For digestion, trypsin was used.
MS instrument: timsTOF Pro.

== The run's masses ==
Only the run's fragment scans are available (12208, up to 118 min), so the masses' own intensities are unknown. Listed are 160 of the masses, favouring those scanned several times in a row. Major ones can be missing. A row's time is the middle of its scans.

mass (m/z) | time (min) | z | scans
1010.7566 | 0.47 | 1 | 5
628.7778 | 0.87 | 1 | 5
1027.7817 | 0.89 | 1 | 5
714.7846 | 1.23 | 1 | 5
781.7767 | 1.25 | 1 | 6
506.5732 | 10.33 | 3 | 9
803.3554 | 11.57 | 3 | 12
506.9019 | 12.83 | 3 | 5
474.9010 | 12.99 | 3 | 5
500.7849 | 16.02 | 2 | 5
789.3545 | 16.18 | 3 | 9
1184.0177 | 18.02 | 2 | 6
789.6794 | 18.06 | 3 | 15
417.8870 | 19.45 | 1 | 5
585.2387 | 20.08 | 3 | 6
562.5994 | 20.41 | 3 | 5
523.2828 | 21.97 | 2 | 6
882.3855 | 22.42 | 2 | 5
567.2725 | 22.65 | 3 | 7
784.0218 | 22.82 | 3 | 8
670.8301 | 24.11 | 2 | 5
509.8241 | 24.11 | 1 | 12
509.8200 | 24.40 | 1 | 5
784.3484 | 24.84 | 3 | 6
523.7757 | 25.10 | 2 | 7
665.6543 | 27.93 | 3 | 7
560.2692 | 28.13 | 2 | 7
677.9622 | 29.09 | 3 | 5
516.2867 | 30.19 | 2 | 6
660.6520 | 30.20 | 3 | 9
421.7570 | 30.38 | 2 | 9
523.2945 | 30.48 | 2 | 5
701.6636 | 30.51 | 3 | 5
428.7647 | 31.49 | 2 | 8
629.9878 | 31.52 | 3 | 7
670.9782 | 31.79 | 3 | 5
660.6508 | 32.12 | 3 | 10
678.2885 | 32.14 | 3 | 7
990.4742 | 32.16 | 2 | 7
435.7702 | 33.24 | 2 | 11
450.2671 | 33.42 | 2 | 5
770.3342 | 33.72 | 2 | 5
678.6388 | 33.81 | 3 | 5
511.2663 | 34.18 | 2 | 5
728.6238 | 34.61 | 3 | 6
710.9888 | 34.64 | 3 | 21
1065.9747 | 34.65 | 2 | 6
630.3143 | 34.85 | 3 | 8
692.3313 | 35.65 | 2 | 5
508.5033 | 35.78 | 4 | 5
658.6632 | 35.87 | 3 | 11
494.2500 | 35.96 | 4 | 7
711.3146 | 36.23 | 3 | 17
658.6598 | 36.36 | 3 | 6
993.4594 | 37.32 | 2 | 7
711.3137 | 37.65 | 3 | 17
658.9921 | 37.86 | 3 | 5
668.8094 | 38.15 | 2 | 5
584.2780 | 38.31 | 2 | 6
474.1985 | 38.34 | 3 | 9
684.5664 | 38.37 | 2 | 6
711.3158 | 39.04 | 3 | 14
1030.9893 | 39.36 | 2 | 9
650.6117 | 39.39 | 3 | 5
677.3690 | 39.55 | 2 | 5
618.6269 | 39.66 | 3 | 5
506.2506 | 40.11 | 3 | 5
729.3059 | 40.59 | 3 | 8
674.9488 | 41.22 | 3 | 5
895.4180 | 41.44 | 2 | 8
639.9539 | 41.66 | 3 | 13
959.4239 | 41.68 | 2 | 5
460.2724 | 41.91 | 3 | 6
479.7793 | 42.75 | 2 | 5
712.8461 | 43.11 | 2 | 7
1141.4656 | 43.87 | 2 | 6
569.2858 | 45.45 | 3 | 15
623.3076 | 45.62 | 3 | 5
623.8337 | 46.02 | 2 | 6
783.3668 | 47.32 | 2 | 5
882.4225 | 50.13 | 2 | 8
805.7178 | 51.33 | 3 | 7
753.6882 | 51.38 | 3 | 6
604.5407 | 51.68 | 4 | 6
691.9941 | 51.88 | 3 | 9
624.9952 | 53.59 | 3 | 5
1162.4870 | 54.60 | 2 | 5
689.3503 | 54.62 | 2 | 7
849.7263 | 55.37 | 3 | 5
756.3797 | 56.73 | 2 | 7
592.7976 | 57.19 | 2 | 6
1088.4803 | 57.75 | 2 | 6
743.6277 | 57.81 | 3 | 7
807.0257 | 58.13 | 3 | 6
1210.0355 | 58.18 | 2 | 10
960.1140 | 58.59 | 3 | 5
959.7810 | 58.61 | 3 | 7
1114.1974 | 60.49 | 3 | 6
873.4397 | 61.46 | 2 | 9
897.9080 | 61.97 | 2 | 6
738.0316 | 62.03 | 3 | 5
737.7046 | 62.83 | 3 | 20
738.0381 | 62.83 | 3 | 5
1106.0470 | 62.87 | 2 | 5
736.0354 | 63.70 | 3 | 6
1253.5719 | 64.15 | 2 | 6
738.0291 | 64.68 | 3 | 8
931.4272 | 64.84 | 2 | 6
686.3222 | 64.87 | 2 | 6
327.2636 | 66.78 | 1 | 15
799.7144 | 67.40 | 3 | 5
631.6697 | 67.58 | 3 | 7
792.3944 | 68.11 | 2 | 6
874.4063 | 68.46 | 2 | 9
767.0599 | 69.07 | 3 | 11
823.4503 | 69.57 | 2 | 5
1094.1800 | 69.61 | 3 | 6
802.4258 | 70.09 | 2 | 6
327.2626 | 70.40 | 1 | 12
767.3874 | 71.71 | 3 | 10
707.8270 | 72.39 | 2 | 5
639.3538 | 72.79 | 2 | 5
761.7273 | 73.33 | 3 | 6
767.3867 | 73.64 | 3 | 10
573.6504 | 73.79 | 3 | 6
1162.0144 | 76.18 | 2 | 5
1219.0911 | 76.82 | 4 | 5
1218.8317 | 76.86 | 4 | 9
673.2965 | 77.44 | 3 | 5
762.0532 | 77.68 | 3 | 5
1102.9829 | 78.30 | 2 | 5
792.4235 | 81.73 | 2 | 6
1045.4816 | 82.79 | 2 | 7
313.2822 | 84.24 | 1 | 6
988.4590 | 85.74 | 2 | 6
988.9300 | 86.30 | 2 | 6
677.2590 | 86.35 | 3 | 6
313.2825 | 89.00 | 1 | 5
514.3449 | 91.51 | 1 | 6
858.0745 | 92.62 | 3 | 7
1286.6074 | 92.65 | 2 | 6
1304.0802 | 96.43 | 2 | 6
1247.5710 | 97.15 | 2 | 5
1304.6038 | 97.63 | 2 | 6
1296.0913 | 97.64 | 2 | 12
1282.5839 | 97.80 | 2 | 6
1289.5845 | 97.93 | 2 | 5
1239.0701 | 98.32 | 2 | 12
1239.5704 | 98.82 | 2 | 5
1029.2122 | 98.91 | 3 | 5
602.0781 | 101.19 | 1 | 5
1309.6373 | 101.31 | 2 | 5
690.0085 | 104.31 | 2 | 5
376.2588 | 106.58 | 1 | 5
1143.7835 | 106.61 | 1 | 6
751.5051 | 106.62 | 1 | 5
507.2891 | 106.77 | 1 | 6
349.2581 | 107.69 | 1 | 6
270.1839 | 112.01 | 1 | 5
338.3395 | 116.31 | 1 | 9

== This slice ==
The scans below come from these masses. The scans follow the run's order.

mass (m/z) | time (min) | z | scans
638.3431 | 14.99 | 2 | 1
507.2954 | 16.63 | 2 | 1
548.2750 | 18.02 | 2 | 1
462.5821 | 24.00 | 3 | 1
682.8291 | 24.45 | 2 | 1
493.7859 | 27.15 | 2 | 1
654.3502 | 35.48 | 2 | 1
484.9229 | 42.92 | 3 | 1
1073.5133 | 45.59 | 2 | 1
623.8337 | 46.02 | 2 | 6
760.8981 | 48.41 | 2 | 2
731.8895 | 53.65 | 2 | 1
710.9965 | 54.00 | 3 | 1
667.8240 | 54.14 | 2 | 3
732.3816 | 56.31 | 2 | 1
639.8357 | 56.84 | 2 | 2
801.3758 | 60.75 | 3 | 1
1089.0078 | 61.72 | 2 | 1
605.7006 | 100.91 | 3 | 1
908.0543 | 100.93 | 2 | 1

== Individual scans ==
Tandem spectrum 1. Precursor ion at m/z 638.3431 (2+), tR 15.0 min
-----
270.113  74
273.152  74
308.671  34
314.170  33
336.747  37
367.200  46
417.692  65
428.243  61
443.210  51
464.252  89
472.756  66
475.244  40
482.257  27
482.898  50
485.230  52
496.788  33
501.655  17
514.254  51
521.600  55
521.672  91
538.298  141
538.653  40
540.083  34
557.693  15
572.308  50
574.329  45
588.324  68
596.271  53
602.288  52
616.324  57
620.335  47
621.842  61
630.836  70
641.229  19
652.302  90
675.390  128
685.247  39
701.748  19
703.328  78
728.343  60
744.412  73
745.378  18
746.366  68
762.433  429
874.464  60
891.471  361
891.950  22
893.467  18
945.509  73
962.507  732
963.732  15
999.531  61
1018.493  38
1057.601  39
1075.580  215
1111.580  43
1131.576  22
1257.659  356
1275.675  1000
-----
Peak annotations: 273.152 -> SGK internal | 314.170 -> b3 | 367.200 -> b4-H2O | 472.756 -> y9-H2O++ | 514.254 -> b5 | 538.298 -> y10++ | 675.390 -> y6 | 744.412 -> y7-H2O | 762.433 -> y7 | 874.464 -> y8-NH3 | 891.471 -> y8 | 962.507 -> y9 | 1057.601 -> y10-H2O | 1075.580 -> y10 | 1111.580 -> b11-H2O | 1275.675 -> precursor
Call: EAIAESGKTELK
Certainty: highly likely, 90%

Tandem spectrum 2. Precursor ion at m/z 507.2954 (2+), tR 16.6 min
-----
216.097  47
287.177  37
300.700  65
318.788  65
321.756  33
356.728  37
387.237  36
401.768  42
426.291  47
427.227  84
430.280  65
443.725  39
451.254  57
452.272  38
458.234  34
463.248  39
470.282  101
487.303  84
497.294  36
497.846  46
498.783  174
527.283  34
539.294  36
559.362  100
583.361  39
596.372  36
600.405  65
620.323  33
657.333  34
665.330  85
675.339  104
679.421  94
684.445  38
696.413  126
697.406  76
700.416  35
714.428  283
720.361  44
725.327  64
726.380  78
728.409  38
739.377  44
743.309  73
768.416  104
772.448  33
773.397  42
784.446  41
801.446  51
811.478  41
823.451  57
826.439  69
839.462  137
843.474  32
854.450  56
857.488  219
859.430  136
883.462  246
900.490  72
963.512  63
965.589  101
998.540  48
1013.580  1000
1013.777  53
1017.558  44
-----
Peak annotations: 300.700 -> y5++ | 430.280 -> y3 | 470.282 -> y4-NH3 | 487.303 -> y4 | 498.783 -> precursor-NH3++ | 527.283 -> b5 | 583.361 -> y5-NH3 | 600.405 -> y5 | 697.406 -> y6-NH3 | 714.428 -> y6 | 826.439 -> y7-NH3 | 839.462 -> b8 | 843.474 -> y7 | 883.462 -> y8-NH3 | 900.490 -> y8
Call: IGENIGVRR
Certainty: almost certain, 98%

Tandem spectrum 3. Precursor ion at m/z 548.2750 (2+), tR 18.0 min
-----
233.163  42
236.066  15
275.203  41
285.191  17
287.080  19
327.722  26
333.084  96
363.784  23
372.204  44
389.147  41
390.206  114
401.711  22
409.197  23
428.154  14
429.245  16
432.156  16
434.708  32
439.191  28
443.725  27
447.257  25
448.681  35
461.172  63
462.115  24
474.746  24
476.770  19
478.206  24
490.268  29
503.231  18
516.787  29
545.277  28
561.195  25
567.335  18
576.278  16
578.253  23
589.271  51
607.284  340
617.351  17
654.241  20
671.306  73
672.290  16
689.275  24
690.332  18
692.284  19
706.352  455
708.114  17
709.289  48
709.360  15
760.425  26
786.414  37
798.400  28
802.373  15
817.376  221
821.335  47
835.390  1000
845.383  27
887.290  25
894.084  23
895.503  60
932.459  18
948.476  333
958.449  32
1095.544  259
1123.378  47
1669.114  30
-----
Peak annotations: 233.163 -> a2 | 275.203 -> y2 | 333.084 -> C(cam)GD internal | 389.147 -> EVC(cam) internal | 390.206 -> b3 | 409.197 -> y7-H2O++ | 429.245 -> y4-H2O | 432.156 -> VC(cam)GD internal | 447.257 -> y4 | 474.746 -> y8++ | 589.271 -> y5-H2O | 607.284 -> y5 | 706.352 -> y6 | 817.376 -> y7-H2O | 821.335 -> b7 | 835.390 -> y7 | 948.476 -> y8 | 1095.544 -> precursor
Call: FLEVC(cam)GDKK
Certainty: almost certain, 99%

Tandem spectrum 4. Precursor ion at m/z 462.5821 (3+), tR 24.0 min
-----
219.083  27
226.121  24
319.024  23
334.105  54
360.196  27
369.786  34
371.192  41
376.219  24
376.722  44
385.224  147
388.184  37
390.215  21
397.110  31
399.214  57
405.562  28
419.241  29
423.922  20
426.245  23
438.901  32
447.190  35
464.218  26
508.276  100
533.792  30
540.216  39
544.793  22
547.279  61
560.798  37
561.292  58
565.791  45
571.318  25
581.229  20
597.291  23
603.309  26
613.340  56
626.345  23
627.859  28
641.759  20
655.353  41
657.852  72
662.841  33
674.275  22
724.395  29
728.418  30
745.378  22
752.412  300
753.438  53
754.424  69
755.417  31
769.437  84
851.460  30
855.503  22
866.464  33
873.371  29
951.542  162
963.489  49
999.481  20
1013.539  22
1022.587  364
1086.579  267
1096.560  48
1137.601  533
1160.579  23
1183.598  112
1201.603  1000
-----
Peak annotations: 334.105 -> DAM(ox) internal | 360.196 -> y3 | 371.192 -> b4 | 385.224 -> y7++ | 426.245 -> y8-NH3++ | 438.901 -> y12+++ | 447.190 -> IDAM(ox) internal | 508.276 -> y9++ | 655.353 -> y6-NH3 | 657.852 -> y12++ | 752.412 -> y7-NH3 | 769.437 -> y7 | 951.542 -> y9-CH4SO | 1022.587 -> y10-CH4SO | 1086.579 -> y10 | 1137.601 -> y11-CH4SO | 1183.598 -> y11-H2O | 1201.603 -> y11
Call: AIDAM(ox)VPVGRGQR
Certainty: almost certain, 99%

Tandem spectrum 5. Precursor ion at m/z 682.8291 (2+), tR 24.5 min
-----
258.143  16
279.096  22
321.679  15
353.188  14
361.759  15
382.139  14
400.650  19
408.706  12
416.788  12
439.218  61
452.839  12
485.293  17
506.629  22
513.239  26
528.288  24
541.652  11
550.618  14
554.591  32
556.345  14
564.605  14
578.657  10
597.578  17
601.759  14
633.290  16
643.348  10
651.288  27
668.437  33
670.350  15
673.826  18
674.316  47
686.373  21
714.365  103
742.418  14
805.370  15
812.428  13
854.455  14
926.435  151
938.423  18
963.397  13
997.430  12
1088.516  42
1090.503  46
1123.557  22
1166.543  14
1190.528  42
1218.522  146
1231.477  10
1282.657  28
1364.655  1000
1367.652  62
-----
Peak annotations: 258.143 -> y2-H2O | 353.188 -> b3-NH3 | 439.218 -> y3 | 528.288 -> b5 | 633.290 -> y5-H2O | 651.288 -> y5 | 673.826 -> precursor-H2O++ | 674.316 -> precursor-NH3++ | 686.373 -> a6 | 714.365 -> b6 | 926.435 -> b8 | 938.423 -> y7 | 1364.655 -> precursor
Call: RVNGTWPDYEK
Certainty: more likely than not, 65%

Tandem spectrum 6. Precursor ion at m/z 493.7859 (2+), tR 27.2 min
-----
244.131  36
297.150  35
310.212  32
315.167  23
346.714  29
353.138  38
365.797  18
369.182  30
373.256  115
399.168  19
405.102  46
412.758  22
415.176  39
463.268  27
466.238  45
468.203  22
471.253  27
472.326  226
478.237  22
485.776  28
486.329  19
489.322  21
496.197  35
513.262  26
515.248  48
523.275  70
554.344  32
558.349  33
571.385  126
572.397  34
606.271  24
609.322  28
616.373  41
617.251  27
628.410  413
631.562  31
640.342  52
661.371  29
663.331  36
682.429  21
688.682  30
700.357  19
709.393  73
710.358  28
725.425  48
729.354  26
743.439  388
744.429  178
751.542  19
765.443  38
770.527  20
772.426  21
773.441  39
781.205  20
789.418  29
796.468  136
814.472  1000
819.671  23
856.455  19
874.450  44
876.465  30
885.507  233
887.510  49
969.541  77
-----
Peak annotations: 244.131 -> b3 | 373.256 -> y3 | 472.326 -> y4 | 515.248 -> b6 | 571.385 -> y5 | 628.410 -> y6 | 725.425 -> y7-H2O | 743.439 -> y7 | 796.468 -> y8-H2O | 814.472 -> y8 | 885.507 -> y9
Call: TAADGVVVVR
Certainty: almost certain, 99%

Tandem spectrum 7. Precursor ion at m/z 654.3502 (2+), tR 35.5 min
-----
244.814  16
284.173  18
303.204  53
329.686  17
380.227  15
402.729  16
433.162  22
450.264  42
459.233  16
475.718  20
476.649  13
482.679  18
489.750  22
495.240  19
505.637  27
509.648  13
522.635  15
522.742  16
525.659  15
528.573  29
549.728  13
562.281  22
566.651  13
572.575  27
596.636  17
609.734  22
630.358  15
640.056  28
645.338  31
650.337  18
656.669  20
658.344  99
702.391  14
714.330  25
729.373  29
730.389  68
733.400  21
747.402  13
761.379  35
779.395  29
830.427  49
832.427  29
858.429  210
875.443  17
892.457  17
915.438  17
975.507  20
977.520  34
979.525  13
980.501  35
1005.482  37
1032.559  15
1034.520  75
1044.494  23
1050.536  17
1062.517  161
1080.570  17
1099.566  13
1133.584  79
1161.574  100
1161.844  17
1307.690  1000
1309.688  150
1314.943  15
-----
Peak annotations: 303.204 -> y3 | 329.686 -> b6++ | 450.264 -> y4 | 562.281 -> y5-NH3 | 630.358 -> a6 | 645.338 -> precursor-H2O++ | 658.344 -> b6 | 761.379 -> y7-H2O | 779.395 -> y7 | 858.429 -> b8 | 875.443 -> y8-NH3 | 979.525 -> y9 | 1005.482 -> b9 | 1034.520 -> a10 | 1044.494 -> b10-H2O | 1050.536 -> y10 | 1062.517 -> b10 | 1133.584 -> a11 | 1161.574 -> b11 | 1307.690 -> precursor
Call: TRASLEAEFGVK
Certainty: almost certain, 99%

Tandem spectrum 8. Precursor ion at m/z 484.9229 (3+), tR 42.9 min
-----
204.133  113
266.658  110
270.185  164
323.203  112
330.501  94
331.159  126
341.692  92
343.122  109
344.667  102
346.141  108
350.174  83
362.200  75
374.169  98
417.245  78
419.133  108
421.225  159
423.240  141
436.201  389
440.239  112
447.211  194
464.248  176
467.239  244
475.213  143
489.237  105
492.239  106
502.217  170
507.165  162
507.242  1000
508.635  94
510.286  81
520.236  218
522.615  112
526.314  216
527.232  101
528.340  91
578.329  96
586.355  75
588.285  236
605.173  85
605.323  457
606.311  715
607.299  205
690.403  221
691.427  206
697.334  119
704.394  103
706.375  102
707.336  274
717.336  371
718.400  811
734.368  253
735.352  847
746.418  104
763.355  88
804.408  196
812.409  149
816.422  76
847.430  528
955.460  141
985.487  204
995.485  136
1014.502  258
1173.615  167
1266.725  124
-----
Peak annotations: 331.159 -> y3-H2O | 436.201 -> y4 | 440.239 -> b4-H2O | 489.237 -> y5-H2O | 492.239 -> KDTF internal | 507.242 -> y5 | 588.285 -> y6-H2O | 605.323 -> b5 | 606.311 -> y6 | 717.336 -> y7-H2O | 718.400 -> b6 | 735.352 -> y7 | 995.485 -> y9
Call: IKDTFLEVASDSK
Certainty: almost certain, 99%

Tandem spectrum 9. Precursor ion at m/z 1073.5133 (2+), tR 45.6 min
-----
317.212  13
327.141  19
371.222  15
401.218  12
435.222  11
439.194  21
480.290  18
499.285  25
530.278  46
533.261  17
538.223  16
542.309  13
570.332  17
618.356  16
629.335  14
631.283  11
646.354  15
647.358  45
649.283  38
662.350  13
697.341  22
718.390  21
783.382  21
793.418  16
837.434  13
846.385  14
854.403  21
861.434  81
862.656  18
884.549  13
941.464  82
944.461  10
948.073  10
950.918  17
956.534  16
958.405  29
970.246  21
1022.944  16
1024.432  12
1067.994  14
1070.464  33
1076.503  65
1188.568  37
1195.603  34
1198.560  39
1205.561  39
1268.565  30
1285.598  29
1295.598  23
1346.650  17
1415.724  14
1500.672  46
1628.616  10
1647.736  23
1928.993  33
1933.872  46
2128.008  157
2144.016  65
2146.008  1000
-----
Peak annotations: 317.212 -> y3 | 371.222 -> b4 | 435.222 -> TYAV internal | 480.290 -> y4 | 499.285 -> b5 | 618.356 -> a6 | 629.335 -> b6-NH3 | 646.354 -> b6 | 783.382 -> y7 | 861.434 -> b8 | 941.464 -> y9 | 1188.568 -> b11-NH3 | 1198.560 -> y11 | 1205.561 -> b11 | 1268.565 -> y12-NH3 | 1285.598 -> y12 | 1500.672 -> y14 | 1647.736 -> y15 | 1933.872 -> y18 | 2146.008 -> precursor
Call: LVSAQFSQSQESASDTYAVK
Certainty: almost certain, 99%

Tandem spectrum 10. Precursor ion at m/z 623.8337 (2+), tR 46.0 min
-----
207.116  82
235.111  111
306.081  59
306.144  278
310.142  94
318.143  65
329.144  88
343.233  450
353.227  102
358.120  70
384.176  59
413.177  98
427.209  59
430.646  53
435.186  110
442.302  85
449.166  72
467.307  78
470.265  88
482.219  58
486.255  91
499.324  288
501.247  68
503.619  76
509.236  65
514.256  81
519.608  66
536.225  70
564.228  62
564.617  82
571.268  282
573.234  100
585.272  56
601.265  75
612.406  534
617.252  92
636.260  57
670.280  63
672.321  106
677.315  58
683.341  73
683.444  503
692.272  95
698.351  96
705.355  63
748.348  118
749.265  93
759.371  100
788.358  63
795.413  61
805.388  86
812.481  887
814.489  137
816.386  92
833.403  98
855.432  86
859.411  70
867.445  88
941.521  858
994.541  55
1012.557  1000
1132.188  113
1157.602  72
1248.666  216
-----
Peak annotations: nothing assigned
Call: none found

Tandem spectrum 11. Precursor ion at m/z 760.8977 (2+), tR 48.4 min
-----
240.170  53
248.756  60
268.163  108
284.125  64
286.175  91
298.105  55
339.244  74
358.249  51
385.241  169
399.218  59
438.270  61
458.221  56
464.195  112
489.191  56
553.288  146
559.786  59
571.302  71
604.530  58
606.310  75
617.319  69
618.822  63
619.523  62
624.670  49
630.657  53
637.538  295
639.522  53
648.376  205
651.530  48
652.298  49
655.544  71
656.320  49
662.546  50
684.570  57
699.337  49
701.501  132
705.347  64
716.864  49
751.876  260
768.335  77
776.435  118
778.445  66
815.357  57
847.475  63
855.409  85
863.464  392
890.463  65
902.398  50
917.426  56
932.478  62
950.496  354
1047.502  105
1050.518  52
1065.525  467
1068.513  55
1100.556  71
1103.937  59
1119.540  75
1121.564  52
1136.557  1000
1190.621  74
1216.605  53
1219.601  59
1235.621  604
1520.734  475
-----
Peak annotations: 268.163 -> b3-H2O | 286.175 -> b3 | 385.241 -> b4 | 399.218 -> IVAD internal | 438.270 -> b5-H2O | 553.288 -> b6-H2O | 571.302 -> b6 | 648.376 -> y5 | 716.864 -> y13-NH3++ | 776.435 -> y6 | 855.409 -> b9-H2O | 863.464 -> y7 | 932.478 -> y8-H2O | 950.496 -> y8 | 1047.502 -> y9-H2O | 1065.525 -> y9 | 1100.556 -> b11 | 1119.540 -> y10-NH3 | 1136.557 -> y10 | 1235.621 -> y11
Call: ATIVADSSQQVVFR
Certainty: almost certain, 99%

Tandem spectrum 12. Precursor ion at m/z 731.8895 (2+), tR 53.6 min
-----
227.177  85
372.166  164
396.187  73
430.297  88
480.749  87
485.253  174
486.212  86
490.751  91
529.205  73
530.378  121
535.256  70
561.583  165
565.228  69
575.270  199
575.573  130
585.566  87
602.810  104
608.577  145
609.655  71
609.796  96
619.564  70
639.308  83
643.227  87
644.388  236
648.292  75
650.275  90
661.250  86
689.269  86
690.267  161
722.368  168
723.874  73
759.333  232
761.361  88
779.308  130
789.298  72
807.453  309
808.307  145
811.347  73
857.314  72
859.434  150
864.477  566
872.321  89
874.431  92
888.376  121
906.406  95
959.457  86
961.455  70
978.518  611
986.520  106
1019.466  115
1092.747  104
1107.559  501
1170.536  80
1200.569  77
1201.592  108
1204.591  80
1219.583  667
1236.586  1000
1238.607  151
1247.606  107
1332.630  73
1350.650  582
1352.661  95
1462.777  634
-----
Peak annotations: 227.177 -> b2 | 430.297 -> y4 | 480.749 -> y9-H2O++ | 485.253 -> b4 | 486.212 -> IEEN internal | 609.796 -> y11-H2O++ | 644.388 -> y6 | 807.453 -> y7 | 864.477 -> y8 | 978.518 -> y9 | 1107.559 -> y10 | 1219.583 -> y11-NH3 | 1236.586 -> y11 | 1332.630 -> y12-NH3
Call: IIEENGYDVVLAK
Certainty: almost certain, 99%

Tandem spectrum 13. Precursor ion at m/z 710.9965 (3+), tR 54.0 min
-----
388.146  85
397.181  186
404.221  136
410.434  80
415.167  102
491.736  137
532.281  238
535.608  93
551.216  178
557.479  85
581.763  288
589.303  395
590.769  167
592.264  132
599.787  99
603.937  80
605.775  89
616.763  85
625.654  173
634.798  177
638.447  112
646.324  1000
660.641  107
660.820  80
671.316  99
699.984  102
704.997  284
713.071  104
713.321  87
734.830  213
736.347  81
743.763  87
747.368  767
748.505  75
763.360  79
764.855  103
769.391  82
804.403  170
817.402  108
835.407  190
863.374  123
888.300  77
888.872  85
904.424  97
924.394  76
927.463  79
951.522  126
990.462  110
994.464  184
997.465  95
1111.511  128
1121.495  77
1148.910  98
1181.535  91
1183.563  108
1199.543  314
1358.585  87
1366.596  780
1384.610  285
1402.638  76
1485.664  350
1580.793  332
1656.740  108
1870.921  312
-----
Peak annotations: 388.146 -> b3 | 404.221 -> y4 | 532.281 -> y6 | 551.216 -> b4 | 589.303 -> y7 | 590.769 -> b10-H2O++ | 599.787 -> b10++ | 634.798 -> y13++ | 646.324 -> y8 | 704.997 -> precursor-H2O+++ | 734.830 -> b12-NH3++ | 747.368 -> y9 | 927.463 -> y18-H2O++ | 1111.511 -> b9 | 1181.535 -> b10-NH3 | 1366.596 -> b11-H2O | 1384.610 -> b11 | 1485.664 -> b12 | 1580.793 -> y16 | 1656.740 -> b15
Call: (cam)-SDQYGRVFTSWTGGGAAASR
Certainty: about even, 55%
Not ruled out: SD(cam)QYGRVFTSWTGGGAAASR (less likely, 10%)
The fragments leave the site open.

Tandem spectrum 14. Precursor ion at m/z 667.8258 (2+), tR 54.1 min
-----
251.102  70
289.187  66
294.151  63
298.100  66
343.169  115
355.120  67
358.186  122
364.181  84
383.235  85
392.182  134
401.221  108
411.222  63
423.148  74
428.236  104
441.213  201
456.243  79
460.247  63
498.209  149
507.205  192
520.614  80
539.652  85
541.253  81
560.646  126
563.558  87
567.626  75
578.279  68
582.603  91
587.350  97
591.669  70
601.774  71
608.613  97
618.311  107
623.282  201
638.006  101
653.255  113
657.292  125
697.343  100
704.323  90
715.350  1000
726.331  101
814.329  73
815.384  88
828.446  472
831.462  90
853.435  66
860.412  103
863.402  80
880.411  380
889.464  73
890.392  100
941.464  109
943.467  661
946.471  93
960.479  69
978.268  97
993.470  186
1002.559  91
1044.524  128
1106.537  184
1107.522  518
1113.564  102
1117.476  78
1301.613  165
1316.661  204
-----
Peak annotations: 289.187 -> y3 | 358.186 -> y7++ | 364.181 -> a3 | 392.182 -> b3 | 411.222 -> LPAE internal | 507.205 -> b4 | 618.311 -> y6 | 697.343 -> y7-H2O | 715.350 -> y7 | 828.446 -> y8 | 943.467 -> y9 | 1106.537 -> y10
Call: DLYDLPAEEAAK
Certainty: almost certain, 99%

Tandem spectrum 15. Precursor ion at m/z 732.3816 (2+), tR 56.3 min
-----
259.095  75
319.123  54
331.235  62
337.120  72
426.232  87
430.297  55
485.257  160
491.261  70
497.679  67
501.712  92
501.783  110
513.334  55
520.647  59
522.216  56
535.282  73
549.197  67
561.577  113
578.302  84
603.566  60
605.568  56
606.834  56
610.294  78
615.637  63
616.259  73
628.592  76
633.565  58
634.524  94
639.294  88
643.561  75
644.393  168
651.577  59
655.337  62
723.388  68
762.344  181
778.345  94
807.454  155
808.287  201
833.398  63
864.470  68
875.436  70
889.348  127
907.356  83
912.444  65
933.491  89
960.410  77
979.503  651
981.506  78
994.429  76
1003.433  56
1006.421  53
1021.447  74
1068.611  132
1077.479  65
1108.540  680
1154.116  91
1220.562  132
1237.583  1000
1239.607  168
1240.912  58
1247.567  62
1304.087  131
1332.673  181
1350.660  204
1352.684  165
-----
Relative to scan 12, this peptide measures about 0.98 Da heavier. Recurring here: that scan's b4, y4, y6, y7 and y8. Shifted by that mass: that scan's y9 to 979.503, y10 to 1108.540, y11 to 1237.583.
Peak annotations: 331.235 -> y3 | 430.297 -> y4 | 485.257 -> b4 | 610.294 -> y11-H2O++ | 639.294 -> b6-H2O | 644.393 -> y6 | 807.454 -> y7 | 864.470 -> y8 | 979.503 -> y9 | 1108.540 -> y10 | 1220.562 -> y11-NH3 | 1237.583 -> y11 | 1332.673 -> y12-H2O | 1350.660 -> y12
Call: IIEEN(deam)GYDVVLAK
Certainty: almost certain, 99%

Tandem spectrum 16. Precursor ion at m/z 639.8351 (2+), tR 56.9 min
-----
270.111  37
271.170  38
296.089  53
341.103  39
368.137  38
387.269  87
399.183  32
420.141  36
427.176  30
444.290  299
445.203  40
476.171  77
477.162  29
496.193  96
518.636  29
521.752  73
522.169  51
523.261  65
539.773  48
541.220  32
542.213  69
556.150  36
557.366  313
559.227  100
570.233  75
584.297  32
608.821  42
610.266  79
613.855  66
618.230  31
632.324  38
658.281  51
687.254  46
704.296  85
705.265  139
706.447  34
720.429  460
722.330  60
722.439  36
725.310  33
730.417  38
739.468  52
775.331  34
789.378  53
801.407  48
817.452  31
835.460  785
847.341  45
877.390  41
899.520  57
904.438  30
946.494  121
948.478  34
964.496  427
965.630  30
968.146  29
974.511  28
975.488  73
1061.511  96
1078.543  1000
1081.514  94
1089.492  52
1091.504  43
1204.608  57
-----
Peak annotations: 271.170 -> y2-NH3 | 387.269 -> y3 | 427.176 -> b4-NH3 | 444.290 -> y4 | 539.773 -> y9++ | 541.220 -> b5-H2O | 542.213 -> b5-NH3 | 557.366 -> y5 | 559.227 -> b5 | 704.296 -> b6-H2O | 705.265 -> b6-NH3 | 720.429 -> y6 | 817.452 -> y7-H2O | 835.460 -> y7 | 946.494 -> y8-H2O | 964.496 -> y8 | 1061.511 -> y9-NH3 | 1078.543 -> y9
Call: SINEDYIGVLR
Certainty: almost certain, 99%

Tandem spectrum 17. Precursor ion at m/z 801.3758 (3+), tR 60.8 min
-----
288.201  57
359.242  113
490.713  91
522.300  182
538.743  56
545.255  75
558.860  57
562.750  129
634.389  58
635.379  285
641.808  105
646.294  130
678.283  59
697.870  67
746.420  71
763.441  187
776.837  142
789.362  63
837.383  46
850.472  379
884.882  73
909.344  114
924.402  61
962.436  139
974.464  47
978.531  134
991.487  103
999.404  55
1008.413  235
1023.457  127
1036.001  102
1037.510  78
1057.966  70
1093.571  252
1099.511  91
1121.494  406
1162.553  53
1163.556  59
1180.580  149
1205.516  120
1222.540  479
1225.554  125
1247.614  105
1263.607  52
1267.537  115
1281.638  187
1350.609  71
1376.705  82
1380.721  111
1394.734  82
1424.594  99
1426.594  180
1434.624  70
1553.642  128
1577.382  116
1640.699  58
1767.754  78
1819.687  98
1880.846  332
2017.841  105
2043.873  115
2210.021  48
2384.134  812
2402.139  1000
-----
Peak annotations: 288.201 -> y2 | 359.242 -> y3 | 522.300 -> y4 | 635.379 -> y5 | 646.294 -> b12-H2O++ | 697.870 -> y12++ | 746.420 -> y6-NH3 | 763.441 -> y6 | 776.837 -> b14++ | 850.472 -> y7 | 909.344 -> b8 | 978.531 -> y8 | 991.487 -> y17++ | 1008.413 -> b9 | 1057.966 -> b19++ | 1093.571 -> y9 | 1099.511 -> y19++ | 1121.494 -> b10 | 1163.556 -> y10-NH3 | 1180.580 -> y10 | 1205.516 -> b11-NH3 | 1222.540 -> b11 | 1263.607 -> y11-H2O | 1281.638 -> y11 | 1376.705 -> y12-H2O | 1394.734 -> y12 | 1424.594 -> b13 | 1767.754 -> b16 | 1880.846 -> b17 | 2043.873 -> b18 | 2210.021 -> b20-H2O | 2402.139 -> precursor
Call: GFESGRC(cam)DVLTSDQSQLYALR
Certainty: almost certain, 99%

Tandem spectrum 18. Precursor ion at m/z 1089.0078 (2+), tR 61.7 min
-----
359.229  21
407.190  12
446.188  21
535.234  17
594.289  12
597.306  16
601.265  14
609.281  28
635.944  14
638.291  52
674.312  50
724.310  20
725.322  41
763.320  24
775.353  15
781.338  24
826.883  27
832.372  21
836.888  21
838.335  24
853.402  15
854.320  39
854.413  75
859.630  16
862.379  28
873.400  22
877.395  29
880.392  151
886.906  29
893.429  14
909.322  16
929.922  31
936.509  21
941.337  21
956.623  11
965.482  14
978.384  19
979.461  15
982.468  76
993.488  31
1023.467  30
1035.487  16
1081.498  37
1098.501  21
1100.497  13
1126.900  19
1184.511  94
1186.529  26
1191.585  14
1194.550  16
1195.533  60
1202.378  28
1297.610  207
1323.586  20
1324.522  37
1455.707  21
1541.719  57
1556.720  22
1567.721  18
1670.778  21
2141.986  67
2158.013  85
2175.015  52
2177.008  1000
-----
Peak annotations: 407.190 -> b4 | 594.289 -> y5 | 724.310 -> b7 | 763.320 -> b8-H2O | 781.338 -> b8 | 826.883 -> y15-NH3++ | 854.413 -> y7 | 862.379 -> b9-H2O | 877.395 -> y16-NH3++ | 880.392 -> b9 | 965.482 -> a10 | 982.468 -> y8 | 993.488 -> b10 | 1184.511 -> y10 | 1195.533 -> b12 | 1297.610 -> y11 | 1323.586 -> b13 | 2177.008 -> precursor
Call: GYVSTESGVLSDQPYGFNTR
Certainty: highly likely, 90%

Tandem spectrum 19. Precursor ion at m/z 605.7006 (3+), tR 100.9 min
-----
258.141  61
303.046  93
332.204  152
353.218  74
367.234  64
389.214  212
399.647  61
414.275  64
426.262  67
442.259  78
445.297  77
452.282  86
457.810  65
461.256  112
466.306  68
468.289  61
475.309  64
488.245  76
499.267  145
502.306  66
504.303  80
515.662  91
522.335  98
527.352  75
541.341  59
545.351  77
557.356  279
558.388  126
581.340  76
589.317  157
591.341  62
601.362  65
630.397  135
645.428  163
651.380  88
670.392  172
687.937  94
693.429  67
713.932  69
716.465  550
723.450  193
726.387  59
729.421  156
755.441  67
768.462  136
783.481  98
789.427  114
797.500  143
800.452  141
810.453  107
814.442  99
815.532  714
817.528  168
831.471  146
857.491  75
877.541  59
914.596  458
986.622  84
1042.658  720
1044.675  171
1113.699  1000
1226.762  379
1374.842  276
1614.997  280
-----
Peak annotations: 258.141 -> b3 | 353.218 -> b4-H2O | 389.214 -> GIAF internal | 442.259 -> b5 | 457.810 -> y9++ | 557.356 -> y12++ | 558.388 -> y5 | 645.428 -> y6 | 713.932 -> y15-H2O++ | 716.465 -> y7 | 755.441 -> b8-H2O | 815.532 -> y8 | 914.596 -> y9 | 1042.658 -> y11 | 1113.699 -> y12 | 1226.762 -> y13 | 1614.997 -> y17
Call: TVGIAFLAGAVVASLLGKK
Certainty: almost certain, 99%

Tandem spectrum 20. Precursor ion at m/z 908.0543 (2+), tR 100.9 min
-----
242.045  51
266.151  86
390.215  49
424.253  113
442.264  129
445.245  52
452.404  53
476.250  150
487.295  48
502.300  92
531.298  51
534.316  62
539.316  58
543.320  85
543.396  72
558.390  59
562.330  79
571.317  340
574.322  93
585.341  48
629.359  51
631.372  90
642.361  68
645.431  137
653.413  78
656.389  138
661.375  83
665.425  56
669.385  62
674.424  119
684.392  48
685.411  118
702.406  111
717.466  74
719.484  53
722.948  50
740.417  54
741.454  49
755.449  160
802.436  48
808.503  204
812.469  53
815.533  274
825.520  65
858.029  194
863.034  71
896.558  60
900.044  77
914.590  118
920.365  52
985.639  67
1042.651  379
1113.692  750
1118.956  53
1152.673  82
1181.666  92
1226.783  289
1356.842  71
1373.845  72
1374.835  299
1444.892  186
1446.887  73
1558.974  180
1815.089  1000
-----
Same neutral mass as scan 19, in a different charge state and at about the same time. Recurring here: that scan's b5, y5, y6, y8, y9, y11, y12 and y13.
Peak annotations: 424.253 -> b5-H2O | 442.264 -> b5 | 558.390 -> y5 | 571.317 -> b6-H2O | 645.431 -> y6 | 674.424 -> a7 | 702.406 -> b7 | 722.948 -> y15++ | 755.449 -> b8-H2O | 812.469 -> b9-H2O | 815.533 -> y8 | 914.590 -> y9 | 985.639 -> y10 | 1042.651 -> y11 | 1113.692 -> y12 | 1152.673 -> b13-H2O | 1226.783 -> y13 | 1356.842 -> y14-NH3 | 1373.845 -> y14 | 1444.892 -> y15
Call: TVGIAFLAGAVVASLLGKK
Certainty: almost certain, 99%

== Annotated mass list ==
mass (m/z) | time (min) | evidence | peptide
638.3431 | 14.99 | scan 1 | EAIAESGKTELK
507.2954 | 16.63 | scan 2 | IGENIGVRR
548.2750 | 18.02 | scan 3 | FLEVC(cam)GDKK
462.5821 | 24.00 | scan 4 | AIDAM(ox)VPVGRGQR
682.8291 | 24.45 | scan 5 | RVNGTWPDYEK (uncertain)
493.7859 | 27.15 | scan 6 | TAADGVVVVR
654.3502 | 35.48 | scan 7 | TRASLEAEFGVK
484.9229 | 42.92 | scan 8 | IKDTFLEVASDSK
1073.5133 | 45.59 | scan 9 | LVSAQFSQSQESASDTYAVK
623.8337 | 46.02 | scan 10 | unlabelled
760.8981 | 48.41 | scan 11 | ATIVADSSQQVVFR
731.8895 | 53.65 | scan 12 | IIEENGYDVVLAK
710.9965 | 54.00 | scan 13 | (cam)-SDQYGRVFTSWTGGGAAASR (uncertain)
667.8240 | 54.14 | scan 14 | DLYDLPAEEAAK
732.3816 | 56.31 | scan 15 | IIEEN(deam)GYDVVLAK
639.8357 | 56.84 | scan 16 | SINEDYIGVLR
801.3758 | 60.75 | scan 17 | GFESGRC(cam)DVLTSDQSQLYALR
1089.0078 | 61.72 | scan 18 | GYVSTESGVLSDQPYGFNTR
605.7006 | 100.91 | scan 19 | TVGIAFLAGAVVASLLGKK
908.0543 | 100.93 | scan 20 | TVGIAFLAGAVVASLLGKK